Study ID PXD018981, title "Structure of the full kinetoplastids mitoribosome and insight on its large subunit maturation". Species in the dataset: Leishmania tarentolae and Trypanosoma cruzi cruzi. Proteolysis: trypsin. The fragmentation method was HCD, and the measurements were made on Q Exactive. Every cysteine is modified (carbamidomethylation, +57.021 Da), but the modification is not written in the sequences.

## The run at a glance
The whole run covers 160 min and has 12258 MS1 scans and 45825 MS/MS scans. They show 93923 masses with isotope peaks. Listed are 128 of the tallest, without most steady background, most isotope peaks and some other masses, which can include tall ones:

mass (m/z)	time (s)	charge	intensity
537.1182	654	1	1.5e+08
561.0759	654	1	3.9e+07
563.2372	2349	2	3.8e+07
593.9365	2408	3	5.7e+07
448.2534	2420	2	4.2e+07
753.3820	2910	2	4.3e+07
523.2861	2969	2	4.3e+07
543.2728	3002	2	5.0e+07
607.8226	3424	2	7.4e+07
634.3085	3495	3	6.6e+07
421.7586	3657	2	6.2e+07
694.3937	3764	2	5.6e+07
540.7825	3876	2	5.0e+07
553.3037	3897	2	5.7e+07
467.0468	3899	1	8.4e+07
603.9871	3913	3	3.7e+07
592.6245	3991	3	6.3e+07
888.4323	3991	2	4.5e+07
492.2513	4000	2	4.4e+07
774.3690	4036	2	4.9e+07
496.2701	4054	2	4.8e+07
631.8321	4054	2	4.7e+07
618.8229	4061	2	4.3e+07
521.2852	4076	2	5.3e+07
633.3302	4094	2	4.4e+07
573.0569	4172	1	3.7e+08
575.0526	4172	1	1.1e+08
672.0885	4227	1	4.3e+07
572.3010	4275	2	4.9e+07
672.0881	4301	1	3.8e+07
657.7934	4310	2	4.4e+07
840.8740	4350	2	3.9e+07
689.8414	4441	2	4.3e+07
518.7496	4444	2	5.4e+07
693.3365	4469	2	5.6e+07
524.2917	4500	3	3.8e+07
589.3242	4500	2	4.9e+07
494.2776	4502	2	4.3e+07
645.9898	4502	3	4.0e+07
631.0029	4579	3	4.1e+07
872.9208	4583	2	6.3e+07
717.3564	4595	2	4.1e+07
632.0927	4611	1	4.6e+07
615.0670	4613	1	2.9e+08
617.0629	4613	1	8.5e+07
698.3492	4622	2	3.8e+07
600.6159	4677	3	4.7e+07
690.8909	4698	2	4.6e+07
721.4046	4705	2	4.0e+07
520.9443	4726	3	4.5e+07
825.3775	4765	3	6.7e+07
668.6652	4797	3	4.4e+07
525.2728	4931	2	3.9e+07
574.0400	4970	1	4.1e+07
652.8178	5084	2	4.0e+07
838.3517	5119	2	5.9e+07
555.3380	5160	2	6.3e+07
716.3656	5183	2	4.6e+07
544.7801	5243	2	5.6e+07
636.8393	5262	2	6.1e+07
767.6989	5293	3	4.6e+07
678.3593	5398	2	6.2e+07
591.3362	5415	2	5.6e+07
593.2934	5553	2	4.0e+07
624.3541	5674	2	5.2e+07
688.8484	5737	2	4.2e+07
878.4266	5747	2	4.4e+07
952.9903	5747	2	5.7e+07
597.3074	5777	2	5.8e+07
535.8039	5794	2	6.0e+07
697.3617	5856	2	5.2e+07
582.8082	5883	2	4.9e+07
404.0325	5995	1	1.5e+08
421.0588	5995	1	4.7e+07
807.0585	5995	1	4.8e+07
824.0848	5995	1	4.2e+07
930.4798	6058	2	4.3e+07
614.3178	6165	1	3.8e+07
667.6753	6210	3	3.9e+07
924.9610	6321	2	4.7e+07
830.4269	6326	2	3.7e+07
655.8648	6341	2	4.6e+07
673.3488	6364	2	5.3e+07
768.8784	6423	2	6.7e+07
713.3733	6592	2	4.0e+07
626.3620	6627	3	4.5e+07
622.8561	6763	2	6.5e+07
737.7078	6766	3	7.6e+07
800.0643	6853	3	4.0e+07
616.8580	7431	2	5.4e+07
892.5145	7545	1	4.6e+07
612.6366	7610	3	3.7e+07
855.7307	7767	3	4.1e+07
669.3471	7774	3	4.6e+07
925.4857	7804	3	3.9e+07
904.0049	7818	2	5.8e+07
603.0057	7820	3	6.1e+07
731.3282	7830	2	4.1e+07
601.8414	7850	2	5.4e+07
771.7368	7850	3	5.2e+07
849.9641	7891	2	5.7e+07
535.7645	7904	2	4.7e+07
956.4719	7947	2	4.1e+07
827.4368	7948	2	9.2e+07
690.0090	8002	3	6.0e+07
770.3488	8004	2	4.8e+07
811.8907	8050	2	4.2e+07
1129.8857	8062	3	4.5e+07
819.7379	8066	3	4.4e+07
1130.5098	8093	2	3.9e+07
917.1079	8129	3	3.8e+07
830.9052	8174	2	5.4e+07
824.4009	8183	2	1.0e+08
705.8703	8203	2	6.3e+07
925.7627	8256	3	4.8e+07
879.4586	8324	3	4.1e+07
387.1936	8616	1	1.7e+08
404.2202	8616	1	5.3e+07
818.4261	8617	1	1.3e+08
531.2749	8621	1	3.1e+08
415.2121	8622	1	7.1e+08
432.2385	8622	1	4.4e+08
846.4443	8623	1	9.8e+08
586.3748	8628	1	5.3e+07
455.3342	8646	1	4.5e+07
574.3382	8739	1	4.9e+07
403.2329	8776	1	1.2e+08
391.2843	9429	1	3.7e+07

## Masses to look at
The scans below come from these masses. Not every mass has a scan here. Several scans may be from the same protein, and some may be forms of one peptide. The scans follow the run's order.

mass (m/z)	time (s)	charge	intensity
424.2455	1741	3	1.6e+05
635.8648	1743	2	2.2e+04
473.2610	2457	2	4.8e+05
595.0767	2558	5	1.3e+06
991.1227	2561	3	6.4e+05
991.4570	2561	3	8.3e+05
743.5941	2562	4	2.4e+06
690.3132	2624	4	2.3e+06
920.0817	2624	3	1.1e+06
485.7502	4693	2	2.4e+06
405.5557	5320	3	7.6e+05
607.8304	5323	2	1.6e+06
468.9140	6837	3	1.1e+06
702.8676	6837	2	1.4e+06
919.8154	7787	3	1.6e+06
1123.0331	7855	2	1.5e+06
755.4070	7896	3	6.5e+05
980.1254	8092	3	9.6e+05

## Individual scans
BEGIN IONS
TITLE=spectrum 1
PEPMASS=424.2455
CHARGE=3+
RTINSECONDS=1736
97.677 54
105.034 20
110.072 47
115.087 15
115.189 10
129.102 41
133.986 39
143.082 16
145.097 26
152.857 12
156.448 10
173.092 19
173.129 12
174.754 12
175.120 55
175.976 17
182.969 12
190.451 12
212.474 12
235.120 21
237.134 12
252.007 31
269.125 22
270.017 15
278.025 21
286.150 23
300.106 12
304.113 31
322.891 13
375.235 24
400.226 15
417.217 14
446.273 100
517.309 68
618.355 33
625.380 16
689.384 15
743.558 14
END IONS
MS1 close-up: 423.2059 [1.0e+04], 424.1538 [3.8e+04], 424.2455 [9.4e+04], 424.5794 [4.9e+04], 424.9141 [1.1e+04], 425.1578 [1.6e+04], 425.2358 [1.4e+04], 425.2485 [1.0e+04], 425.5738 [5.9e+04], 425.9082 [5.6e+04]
Labelled peaks: y(4) (446.273), y(5) (517.309), y(1) (175.120), y(6) (618.355), y(3) (375.235), b(2) (286.150), b(2)-NH3 (269.125)
Suggested sequence: ERPKAATAASLR
Probability: 99%
Other contenders: none

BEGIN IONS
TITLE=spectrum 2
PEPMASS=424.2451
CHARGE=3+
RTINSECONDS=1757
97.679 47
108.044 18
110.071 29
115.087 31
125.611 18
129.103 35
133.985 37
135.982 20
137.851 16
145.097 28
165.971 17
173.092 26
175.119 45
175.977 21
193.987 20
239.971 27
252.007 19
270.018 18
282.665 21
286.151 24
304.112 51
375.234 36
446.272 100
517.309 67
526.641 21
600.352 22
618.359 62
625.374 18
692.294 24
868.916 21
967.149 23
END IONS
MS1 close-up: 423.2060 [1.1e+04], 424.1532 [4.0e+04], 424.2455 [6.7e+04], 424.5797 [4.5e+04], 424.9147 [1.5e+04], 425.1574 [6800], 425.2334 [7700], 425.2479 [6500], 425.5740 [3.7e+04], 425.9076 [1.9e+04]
Same precursor as scan 1 and at about the same time. Recurring here: scan 1's b(2), y(1), y(3), y(4), y(5) and y(6).
Labelled peaks: y(4) (446.272), y(5) (517.309), y(6) (618.359), y(1) (175.119), y(3) (375.234), b(2) (286.151), y(6)-H2O (600.352), b(5)-H2O++ (282.665)
Suggested sequence: ERPKAATAASLR
Probability: 99%
Other contenders: none

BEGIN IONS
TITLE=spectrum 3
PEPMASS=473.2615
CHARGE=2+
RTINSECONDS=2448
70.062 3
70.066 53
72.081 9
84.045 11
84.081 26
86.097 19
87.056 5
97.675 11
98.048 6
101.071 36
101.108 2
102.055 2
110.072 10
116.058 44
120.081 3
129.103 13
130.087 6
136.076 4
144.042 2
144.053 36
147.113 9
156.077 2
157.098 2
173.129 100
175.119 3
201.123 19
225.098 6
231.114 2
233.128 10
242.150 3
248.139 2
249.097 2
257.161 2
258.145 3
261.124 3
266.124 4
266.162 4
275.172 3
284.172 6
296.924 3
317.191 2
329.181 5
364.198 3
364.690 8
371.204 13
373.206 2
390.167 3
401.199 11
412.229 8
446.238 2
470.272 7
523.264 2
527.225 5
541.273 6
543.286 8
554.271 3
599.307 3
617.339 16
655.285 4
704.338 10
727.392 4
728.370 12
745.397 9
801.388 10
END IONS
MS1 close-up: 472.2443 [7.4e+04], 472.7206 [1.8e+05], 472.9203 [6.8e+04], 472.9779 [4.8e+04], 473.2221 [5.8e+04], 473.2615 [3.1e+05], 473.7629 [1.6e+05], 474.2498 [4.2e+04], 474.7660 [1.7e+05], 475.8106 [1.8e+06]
Labelled peaks: a(2) (173.129), imm Q (101.071), imm K-NH3 (84.081), b(2) (201.123), imm L/I (86.097), y(5) (617.339), y(3) (371.204), y(1)-H2O (129.103), y(6)-NH3 (728.370), imm Q-NH3 (84.045), imm H (110.072), imm V (72.081), y(6) (745.397), y(1) (147.113), y(6)-NH3++ (364.690), y(4) (470.272), y(2) (284.172), y(1)-NH3 (130.087), SH internal (225.098), b(3) (329.181), y(6)-H2O (727.392), y(2)-H2O (266.162), imm F (120.081), LQ internal (242.150), y(6)-H2O++ (364.198), imm K (101.108), y(6)++ (373.206)
Suggested sequence: SLQFVSHK
Probability: 99%
Other contenders: none

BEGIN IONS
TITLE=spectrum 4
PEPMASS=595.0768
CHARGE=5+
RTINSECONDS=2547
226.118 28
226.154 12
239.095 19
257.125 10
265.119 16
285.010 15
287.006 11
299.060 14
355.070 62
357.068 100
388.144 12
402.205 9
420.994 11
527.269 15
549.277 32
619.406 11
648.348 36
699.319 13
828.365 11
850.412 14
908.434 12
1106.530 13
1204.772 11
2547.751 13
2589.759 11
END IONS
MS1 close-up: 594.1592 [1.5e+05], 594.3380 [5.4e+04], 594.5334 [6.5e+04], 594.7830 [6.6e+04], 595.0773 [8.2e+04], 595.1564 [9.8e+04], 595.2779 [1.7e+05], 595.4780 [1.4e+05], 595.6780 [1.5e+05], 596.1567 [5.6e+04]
Labelled peaks: b(6) (648.348), b(5) (549.277), y(4) (527.269), b(8) (850.412), b(11) (1106.530), y(6) (699.319), y(7) (828.365), GQA internal (257.125)
Suggested sequence: GRYTAVSDGQAAPQGNSPKEEEGDSHQR
Probability: 90%
Other contenders: none

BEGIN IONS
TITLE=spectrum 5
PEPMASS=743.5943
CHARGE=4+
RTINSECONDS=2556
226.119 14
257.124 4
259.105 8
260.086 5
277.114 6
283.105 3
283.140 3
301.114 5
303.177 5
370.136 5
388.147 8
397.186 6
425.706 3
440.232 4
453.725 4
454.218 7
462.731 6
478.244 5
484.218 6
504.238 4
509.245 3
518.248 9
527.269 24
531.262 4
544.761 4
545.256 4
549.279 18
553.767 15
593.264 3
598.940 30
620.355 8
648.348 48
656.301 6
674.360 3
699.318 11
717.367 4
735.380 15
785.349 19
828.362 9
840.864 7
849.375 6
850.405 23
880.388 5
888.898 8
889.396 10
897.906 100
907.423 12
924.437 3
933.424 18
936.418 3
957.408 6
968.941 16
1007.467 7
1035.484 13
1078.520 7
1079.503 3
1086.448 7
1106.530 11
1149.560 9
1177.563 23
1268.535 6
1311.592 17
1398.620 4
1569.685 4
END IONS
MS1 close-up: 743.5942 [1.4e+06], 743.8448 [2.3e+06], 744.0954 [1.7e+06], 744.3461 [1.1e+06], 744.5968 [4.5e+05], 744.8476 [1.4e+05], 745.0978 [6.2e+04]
Same neutral mass as scan 4, at another charge and at about the same time. Recurring here: that scan's b(5), b(6), b(8), b(11), y(4), y(6) and y(7).
Labelled peaks: y(16)++ (897.906), b(6) (648.348), y(16)+++ (598.940), y(4) (527.269), b(8) (850.405), b(12) (1177.563), y(14)++ (785.349), y(17)++ (933.424), b(5) (549.279), y(11) (1311.592), y(18)++ (968.941), b(7) (735.380), b(11)++ (553.767), PQ internal (226.119), b(10) (1035.484), b(9) (907.423), b(11) (1106.530), y(6) (699.318), y(16)-NH3++ (889.396), b(10)++ (518.248), y(7) (828.362), a(12) (1149.560), SDGQ internal (388.147), a(6) (620.355), GNS internal (259.105), y(16)-H2O++ (888.898), y(9) (1086.448), b(9)++ (454.218), y(15)-NH3++ (840.864), PQGNS internal (484.218), y(8) (957.408), y(15)++ (849.375), y(11)++ (656.301), PQGN internal (397.186), DGQ internal (301.114), b(4) (478.244), y(2) (303.177), SDG internal (260.086), GQA internal (257.124), y(14) (1569.685), b(11)-NH3++ (545.256), b(11)-H2O++ (544.761), y(12) (1398.620), b(7)-H2O (717.367), b(10)-H2O++ (509.245), PQG internal (283.140), b(8)++ (425.706)
Suggested sequence: GRYTAVSDGQAAPQGNSPKEEEGDSHQR
Probability: 99%
Other contenders: none

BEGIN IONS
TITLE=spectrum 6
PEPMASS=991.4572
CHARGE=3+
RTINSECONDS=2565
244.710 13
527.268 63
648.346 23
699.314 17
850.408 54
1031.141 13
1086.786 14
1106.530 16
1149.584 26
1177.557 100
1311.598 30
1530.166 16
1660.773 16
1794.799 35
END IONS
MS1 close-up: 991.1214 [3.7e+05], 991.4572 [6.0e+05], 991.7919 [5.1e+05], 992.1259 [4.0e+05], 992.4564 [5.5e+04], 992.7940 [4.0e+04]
Labelled peaks: b(12) (1177.557), y(4) (527.268), b(8) (850.408), y(16) (1794.799), y(11) (1311.598), b(6) (648.346), y(6) (699.314), b(11) (1106.530), b(17) (1660.773)
Suggested sequence: GRYTAVSDGQAAPQGNSPKEEEGDSHQR picked at isotope +1
Probability: 90%
Other contenders: none

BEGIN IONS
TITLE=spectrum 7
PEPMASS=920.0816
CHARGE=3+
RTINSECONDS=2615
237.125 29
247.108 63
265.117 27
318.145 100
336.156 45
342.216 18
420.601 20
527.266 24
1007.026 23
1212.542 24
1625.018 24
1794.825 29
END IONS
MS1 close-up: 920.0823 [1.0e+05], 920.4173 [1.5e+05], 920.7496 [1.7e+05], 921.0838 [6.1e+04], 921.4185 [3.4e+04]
Against scan 5, this peptide measures about 213.13 Da lighter. Recurring here: scan 5's y(4). Moved by the same mass: that scan's b(4) to 265.117 (b(2) here), b(5) to 336.156 (b(3) here).
Labelled peaks: b(3)-H2O (318.145), b(2)-H2O (247.108), b(3) (336.156), a(2) (237.125), y(16) (1794.825), b(2) (265.117), y(4) (527.266)
Suggested sequence: YTAVSDGQAAPQGNSPKEEEGDSHQR
Probability: 60%
Other contenders: none

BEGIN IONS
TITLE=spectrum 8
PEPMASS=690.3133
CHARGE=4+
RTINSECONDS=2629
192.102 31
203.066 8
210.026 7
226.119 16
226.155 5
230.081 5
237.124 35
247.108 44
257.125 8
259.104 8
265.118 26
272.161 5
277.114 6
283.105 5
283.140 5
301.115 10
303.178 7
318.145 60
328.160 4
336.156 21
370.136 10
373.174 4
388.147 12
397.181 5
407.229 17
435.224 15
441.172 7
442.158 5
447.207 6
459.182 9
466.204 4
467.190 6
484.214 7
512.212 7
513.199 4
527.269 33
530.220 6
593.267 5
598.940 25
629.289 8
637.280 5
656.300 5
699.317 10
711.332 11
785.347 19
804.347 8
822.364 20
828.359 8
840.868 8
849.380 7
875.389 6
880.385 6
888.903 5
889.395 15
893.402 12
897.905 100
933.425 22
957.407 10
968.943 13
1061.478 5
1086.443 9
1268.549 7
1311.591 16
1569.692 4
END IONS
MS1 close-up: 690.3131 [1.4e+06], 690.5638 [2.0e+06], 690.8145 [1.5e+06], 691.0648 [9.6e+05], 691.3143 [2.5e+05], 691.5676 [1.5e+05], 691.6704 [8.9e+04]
Relative to scan 4, this peptide measures about 213.12 Da lighter. Recurring here: scan 4's y(4), y(6) and y(7). Moved by the same mass: scan 4's b(5) to 336.156 (b(3) here), b(6) to 435.224 (b(4) here), b(8) to 637.280 (b(6) here), b(11) to 893.402 (b(9) here).
Labelled peaks: y(16)++ (897.905), b(3)-H2O (318.145), b(2)-H2O (247.108), a(2) (237.124), y(4) (527.269), b(2) (265.118), y(16)+++ (598.940), y(17)++ (933.425), b(3) (336.156), b(8) (822.364), y(14)++ (785.347), a(4) (407.229), y(11) (1311.591), PQ internal (226.119), b(4) (435.224), y(16)-NH3++ (889.395), y(18)++ (968.943), SDGQ internal (388.147), b(9) (893.402), y(6) (699.317), DGQ internal (301.115), y(8) (957.407), y(9) (1086.443), b(8)-H2O (804.347), y(15)-NH3++ (840.868), GNS internal (259.104), GQA internal (257.125), SD internal (203.066), y(7) (828.359), y(15)++ (849.380), y(2) (303.178), PQGNS internal (484.214), b(9)-H2O (875.389), y(11)++ (656.300), TAV internal (272.161), y(16)-H2O++ (888.903), PK internal (226.155), b(6) (637.280), PQG internal (283.140), PQGN internal (397.181), y(14) (1569.692), GQAA internal (328.160), AVSD internal (373.174)
Suggested sequence: YTAVSDGQAAPQGNSPKEEEGDSHQR
Probability: 99%
Other contenders: none

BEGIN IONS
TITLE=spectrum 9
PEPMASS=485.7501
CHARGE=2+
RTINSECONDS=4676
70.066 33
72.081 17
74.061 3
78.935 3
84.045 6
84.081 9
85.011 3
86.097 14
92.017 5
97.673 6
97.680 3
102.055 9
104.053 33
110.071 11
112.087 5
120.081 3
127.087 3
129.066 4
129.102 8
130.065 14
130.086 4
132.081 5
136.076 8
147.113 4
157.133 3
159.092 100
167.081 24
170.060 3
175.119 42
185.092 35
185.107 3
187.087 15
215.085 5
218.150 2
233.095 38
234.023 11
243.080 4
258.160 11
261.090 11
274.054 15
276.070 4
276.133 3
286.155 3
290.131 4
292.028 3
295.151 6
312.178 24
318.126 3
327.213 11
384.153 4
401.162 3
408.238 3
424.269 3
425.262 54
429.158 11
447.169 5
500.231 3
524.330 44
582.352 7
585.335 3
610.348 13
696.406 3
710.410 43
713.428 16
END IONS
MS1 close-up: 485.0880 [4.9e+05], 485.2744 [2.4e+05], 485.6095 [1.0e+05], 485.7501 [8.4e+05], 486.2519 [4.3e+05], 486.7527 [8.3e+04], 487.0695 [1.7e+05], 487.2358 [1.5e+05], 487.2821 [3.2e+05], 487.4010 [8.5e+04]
Labelled peaks: imm W (159.092), y(3) (425.262), y(4) (524.330), y(5) (710.410), y(1) (175.119), a(2) (233.095), imm M (104.053), y(2) (312.178), imm V (72.081), imm L/I (86.097), WV-CO internal (258.160), imm H (110.071), b(3)-H2O (429.158), b(2) (261.090), a(1) (102.055), y(2)-NH3 (295.151), imm E-H2O (84.045), imm R-NH3 (112.087), b(3) (447.169), b(2)-H2O (243.080), MW-CO internal (290.131), MW internal (318.126), y(3)-NH3 (408.238), WV internal (286.155)
Suggested sequence: EMWVLHR
Probability: 99%
Other contenders: none
Probable second peptide in the scan: RVAPWMPLREAK [z=3] - y(1) (147.113), y(2) (218.150), b(3) (327.213), b(4) (424.269), b(5) (610.348), y(6) (713.428)

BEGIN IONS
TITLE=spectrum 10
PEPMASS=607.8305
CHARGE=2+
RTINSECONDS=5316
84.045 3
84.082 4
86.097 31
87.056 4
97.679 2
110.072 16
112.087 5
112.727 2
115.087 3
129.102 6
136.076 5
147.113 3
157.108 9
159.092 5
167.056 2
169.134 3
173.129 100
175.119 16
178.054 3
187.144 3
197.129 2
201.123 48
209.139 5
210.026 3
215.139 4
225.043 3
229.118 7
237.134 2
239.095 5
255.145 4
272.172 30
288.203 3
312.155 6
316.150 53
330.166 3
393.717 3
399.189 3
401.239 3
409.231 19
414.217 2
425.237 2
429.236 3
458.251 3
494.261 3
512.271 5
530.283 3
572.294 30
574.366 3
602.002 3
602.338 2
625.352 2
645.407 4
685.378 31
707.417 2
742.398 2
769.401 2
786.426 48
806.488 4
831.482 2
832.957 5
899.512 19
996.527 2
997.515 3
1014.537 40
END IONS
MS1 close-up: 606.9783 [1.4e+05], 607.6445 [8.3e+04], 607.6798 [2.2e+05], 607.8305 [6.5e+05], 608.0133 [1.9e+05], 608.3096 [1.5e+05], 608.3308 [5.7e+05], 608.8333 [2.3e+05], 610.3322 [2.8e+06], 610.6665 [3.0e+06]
Labelled peaks: a(2) (173.129), b(3) (316.150), y(6) (786.426), b(2) (201.123), y(8) (1014.537), y(5) (685.378), imm L/I (86.097), y(2) (272.172), y(4) (572.294), y(3) (409.231), y(7) (899.512), imm H (110.072), y(1) (175.119), y(1)-H2O (157.108), LD internal (229.118), DLT-H2O internal (312.155), b(5)-H2O (512.271), imm Y (136.076), imm R-NH3 (112.087), LT internal (215.139), y(2)-NH3 (255.145), LT-CO internal (187.144), y(8)-NH3 (997.515), DLT internal (330.166), a(4) (401.239), b(4) (429.236), y(6)++ (393.717), b(5) (530.283), y(8)-H2O (996.527), b(6)-H2O (625.352), LT-H2O internal (197.129), y(6)-NH3 (769.401)
Suggested sequence: SLDLTLYHPR
Probability: 99%
Other contenders: none

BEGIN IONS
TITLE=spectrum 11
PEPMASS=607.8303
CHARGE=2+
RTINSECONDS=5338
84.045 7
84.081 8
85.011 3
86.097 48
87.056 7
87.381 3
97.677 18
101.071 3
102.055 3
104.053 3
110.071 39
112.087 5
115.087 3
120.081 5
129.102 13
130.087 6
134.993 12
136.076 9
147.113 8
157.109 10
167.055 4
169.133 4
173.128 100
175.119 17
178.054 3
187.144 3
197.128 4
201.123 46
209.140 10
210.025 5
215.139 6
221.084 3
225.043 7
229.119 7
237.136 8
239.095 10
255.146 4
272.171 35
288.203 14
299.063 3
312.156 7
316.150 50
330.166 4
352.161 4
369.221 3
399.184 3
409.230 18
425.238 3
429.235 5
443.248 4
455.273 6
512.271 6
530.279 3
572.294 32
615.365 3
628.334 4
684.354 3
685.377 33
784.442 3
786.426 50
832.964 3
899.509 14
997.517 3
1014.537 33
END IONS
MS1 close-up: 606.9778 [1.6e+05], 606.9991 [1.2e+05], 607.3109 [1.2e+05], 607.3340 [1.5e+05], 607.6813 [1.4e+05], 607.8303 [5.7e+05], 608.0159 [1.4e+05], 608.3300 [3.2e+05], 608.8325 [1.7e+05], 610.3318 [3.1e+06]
The same precursor as scan 10 and at about the same time. Shared peaks include that scan's y(1), y(2), y(3), y(4), y(5), y(6), y(7) and y(8).
Labelled peaks: a(2) (173.128), b(3) (316.150), y(6) (786.426), imm L/I (86.097), b(2) (201.123), imm H (110.071), y(2) (272.171), y(8) (1014.537), y(5) (685.377), y(4) (572.294), y(3) (409.230), y(1) (175.119), y(7) (899.509), y(1)-H2O (157.109), imm Y (136.076), DLT-H2O internal (312.156), LD internal (229.119), b(5)-H2O (512.271), LT internal (215.139), imm R-NH3 (112.087), b(4) (429.235), LDLT internal (443.248), LT-H2O internal (197.128), DLT internal (330.166), y(2)-NH3 (255.146), b(5) (530.279), y(8)-NH3 (997.517), LT-CO internal (187.144)
Suggested sequence: SLDLTLYHPR
Probability: 99%
Other contenders: none

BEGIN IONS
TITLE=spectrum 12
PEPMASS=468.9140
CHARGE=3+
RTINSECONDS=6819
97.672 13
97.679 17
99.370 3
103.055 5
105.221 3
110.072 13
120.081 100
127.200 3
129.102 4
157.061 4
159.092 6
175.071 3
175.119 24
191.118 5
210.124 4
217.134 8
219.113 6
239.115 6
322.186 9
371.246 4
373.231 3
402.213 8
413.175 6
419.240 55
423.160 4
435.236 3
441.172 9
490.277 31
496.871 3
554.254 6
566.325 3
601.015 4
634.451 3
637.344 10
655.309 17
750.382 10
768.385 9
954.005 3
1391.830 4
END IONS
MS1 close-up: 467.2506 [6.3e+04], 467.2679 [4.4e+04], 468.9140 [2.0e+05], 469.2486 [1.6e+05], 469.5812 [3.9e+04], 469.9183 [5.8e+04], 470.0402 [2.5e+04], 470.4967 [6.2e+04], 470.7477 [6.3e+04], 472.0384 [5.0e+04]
Labelled peaks: imm F (120.081), y(3) (419.240), y(4) (490.277), y(1) (175.119), b(6) (655.309), imm H (110.072), y(5) (637.344), b(7)-H2O (750.382), b(7) (768.385), y(2) (322.186), b(4) (441.172), y(3)-NH3 (402.213), TH internal (239.115), FA internal (219.113), b(5) (554.254), a(4) (413.175), FA-CO internal (191.118), y(3)++ (210.124), b(4)-H2O (423.160), a(2) (175.071)
Suggested sequence: SDTHITLFAPFR
Probability: 99%
Other contenders: none

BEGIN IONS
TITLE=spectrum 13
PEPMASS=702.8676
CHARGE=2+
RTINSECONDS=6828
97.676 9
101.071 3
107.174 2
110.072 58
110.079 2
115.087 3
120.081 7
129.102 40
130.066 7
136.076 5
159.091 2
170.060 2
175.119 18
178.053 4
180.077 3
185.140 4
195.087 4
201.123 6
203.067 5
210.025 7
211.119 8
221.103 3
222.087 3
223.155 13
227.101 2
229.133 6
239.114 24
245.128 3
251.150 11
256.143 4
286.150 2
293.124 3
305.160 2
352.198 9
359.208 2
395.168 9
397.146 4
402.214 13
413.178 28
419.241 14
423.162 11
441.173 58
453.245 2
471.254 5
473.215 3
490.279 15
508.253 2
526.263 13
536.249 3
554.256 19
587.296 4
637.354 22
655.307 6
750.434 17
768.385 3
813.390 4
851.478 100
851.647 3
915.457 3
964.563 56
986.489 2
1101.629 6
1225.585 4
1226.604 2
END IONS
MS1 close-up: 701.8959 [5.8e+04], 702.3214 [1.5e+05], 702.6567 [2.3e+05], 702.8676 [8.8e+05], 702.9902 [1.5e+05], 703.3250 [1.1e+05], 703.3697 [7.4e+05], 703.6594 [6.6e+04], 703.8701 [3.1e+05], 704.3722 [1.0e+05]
The same neutral mass as scan 12, at another charge and at about the same time. Recurring here: scan 12's b(4), b(5), b(6), b(7), y(1), y(3), y(4) and y(5).
Labelled peaks: y(7) (851.478), imm H (110.072), b(4) (441.173), y(8) (964.563), a(4) (413.178), TH internal (239.114), y(5) (637.354), b(5) (554.256), y(1) (175.119), y(6) (750.434), y(4) (490.279), y(3) (419.241), y(3)-NH3 (402.214), a(5) (526.263), HI-CO internal (223.155), HI internal (251.150), b(4)-H2O (423.162), THI internal (352.198), TH-CO internal (211.119), imm F (120.081), b(6) (655.307), y(9) (1101.629), b(2) (203.067), TH-H2O internal (221.103), b(8) (915.457), b(7) (768.385), b(5)-H2O (536.249), PF internal (245.128), THIT internal (453.245), b(9) (986.489), y(2)-NH3 (305.160)
Suggested sequence: SDTHITLFAPFR
Probability: 99%
Other contenders: none

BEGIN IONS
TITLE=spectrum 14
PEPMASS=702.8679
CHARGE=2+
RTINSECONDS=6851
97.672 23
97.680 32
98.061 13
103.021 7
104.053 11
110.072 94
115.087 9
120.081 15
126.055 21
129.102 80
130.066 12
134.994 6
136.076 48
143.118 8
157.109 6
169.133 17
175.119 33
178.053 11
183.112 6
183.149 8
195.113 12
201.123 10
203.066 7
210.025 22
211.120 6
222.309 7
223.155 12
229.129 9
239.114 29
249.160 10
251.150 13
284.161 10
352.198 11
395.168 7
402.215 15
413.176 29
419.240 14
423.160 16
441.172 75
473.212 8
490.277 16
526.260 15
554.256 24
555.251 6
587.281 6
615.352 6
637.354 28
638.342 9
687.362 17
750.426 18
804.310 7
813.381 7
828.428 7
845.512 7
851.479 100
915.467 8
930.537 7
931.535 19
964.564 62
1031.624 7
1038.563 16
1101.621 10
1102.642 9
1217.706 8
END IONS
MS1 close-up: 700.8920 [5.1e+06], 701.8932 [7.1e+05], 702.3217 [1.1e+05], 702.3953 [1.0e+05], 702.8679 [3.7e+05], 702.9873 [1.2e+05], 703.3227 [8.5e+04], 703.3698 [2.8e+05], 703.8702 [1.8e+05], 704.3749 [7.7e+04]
The same precursor as scan 13 and at about the same time. Recurring here: scan 13's b(5), y(1), y(3), y(4), y(6), y(7), y(8) and y(9).
Labelled peaks: y(7) (851.479), imm H (110.072), b(4) (441.172), y(8) (964.564), y(1) (175.119), TH internal (239.114), a(4) (413.176), b(5) (554.256), y(6) (750.426), b(4)-H2O (423.160), y(4) (490.277), a(5) (526.260), y(3)-NH3 (402.215), imm F (120.081), y(3) (419.240), HI internal (251.150), HI-CO internal (223.155), THI internal (352.198), y(9) (1101.621), b(2) (203.066), y(1)-H2O (157.109), TH-CO internal (211.120)
Suggested sequence: SDTHITLFAPFR
Probability: 99%
Other contenders: none

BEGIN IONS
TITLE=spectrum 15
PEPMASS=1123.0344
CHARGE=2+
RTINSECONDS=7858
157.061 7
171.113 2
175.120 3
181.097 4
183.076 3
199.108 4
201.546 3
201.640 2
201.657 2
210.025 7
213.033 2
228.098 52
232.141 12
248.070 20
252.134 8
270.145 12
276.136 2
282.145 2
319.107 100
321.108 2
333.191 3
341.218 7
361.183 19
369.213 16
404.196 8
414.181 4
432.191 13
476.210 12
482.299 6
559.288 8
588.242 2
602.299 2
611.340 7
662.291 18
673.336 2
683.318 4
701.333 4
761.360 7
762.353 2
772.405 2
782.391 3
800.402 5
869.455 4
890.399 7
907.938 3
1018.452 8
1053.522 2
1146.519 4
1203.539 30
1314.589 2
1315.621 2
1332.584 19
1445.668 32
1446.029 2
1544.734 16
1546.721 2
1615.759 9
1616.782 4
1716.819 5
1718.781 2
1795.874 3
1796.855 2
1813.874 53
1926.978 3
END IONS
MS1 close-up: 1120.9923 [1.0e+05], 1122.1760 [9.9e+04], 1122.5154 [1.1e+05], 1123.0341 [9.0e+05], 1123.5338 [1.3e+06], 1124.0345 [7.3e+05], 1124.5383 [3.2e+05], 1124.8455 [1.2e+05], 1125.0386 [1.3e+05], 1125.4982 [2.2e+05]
Labelled peaks: b(3) (319.107), y(16) (1813.874), y(12) (1445.668), y(10) (1203.539), b(2) (248.070), y(11) (1332.584), y(3) (361.183), y(5) (662.291), y(13) (1544.734), PTAV internal (369.213), b(4) (432.191), PTA internal (270.145), y(4) (476.210), y(2) (232.141), y(14) (1615.759), a(4) (404.196), PTA-H2O internal (252.134), y(8) (1018.452), y(6) (761.360), PTAVLE internal (611.340), y(7) (890.399), PTAVL internal (482.299), b(8) (800.402), y(15) (1716.819), b(7)-H2O (683.318), PT internal (199.108), y(9) (1146.519), b(7) (701.333), b(4)-H2O (414.181), PT-H2O internal (181.097), y(1) (175.120), b(8)-H2O (782.391), y(16)-H2O (1795.874), y(16)-NH3 (1796.855), AV internal (171.113), a(8) (772.405), a(7) (673.336)
Suggested sequence: SCALPTAVLEGQQEVWDEGR
Probability: 99%
Other contenders: none

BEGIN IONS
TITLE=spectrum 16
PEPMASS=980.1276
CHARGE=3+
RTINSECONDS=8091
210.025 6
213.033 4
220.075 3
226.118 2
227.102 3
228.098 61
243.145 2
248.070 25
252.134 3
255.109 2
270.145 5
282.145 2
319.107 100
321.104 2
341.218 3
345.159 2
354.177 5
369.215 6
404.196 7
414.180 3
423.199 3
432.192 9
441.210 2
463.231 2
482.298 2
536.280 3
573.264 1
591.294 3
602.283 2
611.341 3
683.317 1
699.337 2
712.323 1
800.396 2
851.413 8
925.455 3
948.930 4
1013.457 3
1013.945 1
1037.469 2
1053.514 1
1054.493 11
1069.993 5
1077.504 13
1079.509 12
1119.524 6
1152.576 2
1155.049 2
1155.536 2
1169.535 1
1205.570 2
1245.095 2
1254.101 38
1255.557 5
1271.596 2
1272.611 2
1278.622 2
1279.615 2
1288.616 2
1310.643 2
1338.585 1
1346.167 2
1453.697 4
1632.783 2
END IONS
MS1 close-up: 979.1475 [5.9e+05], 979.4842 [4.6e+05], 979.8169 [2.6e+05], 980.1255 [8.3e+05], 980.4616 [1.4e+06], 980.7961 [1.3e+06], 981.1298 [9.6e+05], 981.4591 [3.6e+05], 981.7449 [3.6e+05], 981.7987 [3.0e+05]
Compared with scan 15, the neutral mass is about 693.31 Da heavier. Shared peaks include that scan's b(2), b(3), b(4) and b(8). Moved by the same mass: scan 15's y(2) to 925.455 (y(7) here), y(3) to 1054.493 (y(8) here), y(4) to 1169.535 (y(9) here).
Labelled peaks: b(3) (319.107), y(21)++ (1254.101), b(2) (248.070), y(8) (1054.493), b(4) (432.192), y(6)-NH3 (851.413), a(4) (404.196), PTAV internal (369.215), y(18)++ (1119.524), y(17)++ (1069.993), PTA internal (270.145), y(15)++ (948.930), y(16)++ (1013.457), PTA-H2O internal (252.134), a(2) (220.075), y(7) (925.455), PTAVLE internal (611.341), b(4)-H2O (414.180), y(22)++ (1310.643), y(19)++ (1155.049), PTAVL internal (482.298), y(20)++ (1205.570), y(23)++ (1346.167), b(8) (800.396), CAL internal (345.159), y(7)++ (463.231), y(21)-H2O++ (1245.095), y(8)-NH3 (1037.469), b(7)-H2O (683.317), y(5) (712.323), y(10)-NH3 (1338.585), y(9) (1169.535)
Suggested sequence: SCALPTAVLEGQQEVWDEGRCMFVR
Probability: 99%
Other contenders: none

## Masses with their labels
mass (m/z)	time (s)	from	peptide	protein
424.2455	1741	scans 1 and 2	ERPKAATAASLR	Uncharacterized protein (A0A640KGW1)
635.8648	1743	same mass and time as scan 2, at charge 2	ERPKAATAASLR	Uncharacterized protein (A0A640KGW1)
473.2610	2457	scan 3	SLQFVSHK	Uncharacterized protein (A0A640KGW1)
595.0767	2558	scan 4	GRYTAVSDGQAAPQGNSPKEEEGDSHQR	Uncharacterized protein (A0A640KGW1)
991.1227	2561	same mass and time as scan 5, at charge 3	GRYTAVSDGQAAPQGNSPKEEEGDSHQR	Uncharacterized protein (A0A640KGW1)
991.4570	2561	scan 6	GRYTAVSDGQAAPQGNSPKEEEGDSHQR picked at isotope +1	Uncharacterized protein (A0A640KGW1)
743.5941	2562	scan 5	GRYTAVSDGQAAPQGNSPKEEEGDSHQR	Uncharacterized protein (A0A640KGW1)
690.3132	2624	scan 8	YTAVSDGQAAPQGNSPKEEEGDSHQR	Uncharacterized protein (A0A640KGW1)
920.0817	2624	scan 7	YTAVSDGQAAPQGNSPKEEEGDSHQR (uncertain)	Uncharacterized protein (A0A640KGW1), if the peptide is right
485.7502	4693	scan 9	EMWVLHR	Uncharacterized protein (A0A640KGW1)
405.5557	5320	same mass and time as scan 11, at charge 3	SLDLTLYHPR	Uncharacterized protein (A0A640KGW1)
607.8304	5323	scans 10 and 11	SLDLTLYHPR	Uncharacterized protein (A0A640KGW1)
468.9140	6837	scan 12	SDTHITLFAPFR	Uncharacterized protein (A0A640KGW1)
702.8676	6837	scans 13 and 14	SDTHITLFAPFR	Uncharacterized protein (A0A640KGW1)
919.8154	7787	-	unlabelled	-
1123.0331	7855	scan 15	SCALPTAVLEGQQEVWDEGR	Uncharacterized protein (A0A640KGW1)
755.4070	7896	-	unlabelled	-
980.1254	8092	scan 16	SCALPTAVLEGQQEVWDEGRCMFVR	Uncharacterized protein (A0A640KGW1)

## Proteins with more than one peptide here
- Scans 1, 2, 3, 4, 5, 6, 8, 9, 10, 11, 12, 13, 14, 15 and 16: 9 peptides of Uncharacterized protein (LtaPh_1310700, A0A640KGW1). These scans cover residues 308-342, 356-377, 393-429 and 441-448 of its 616 residues. Scan 7 may belong here too.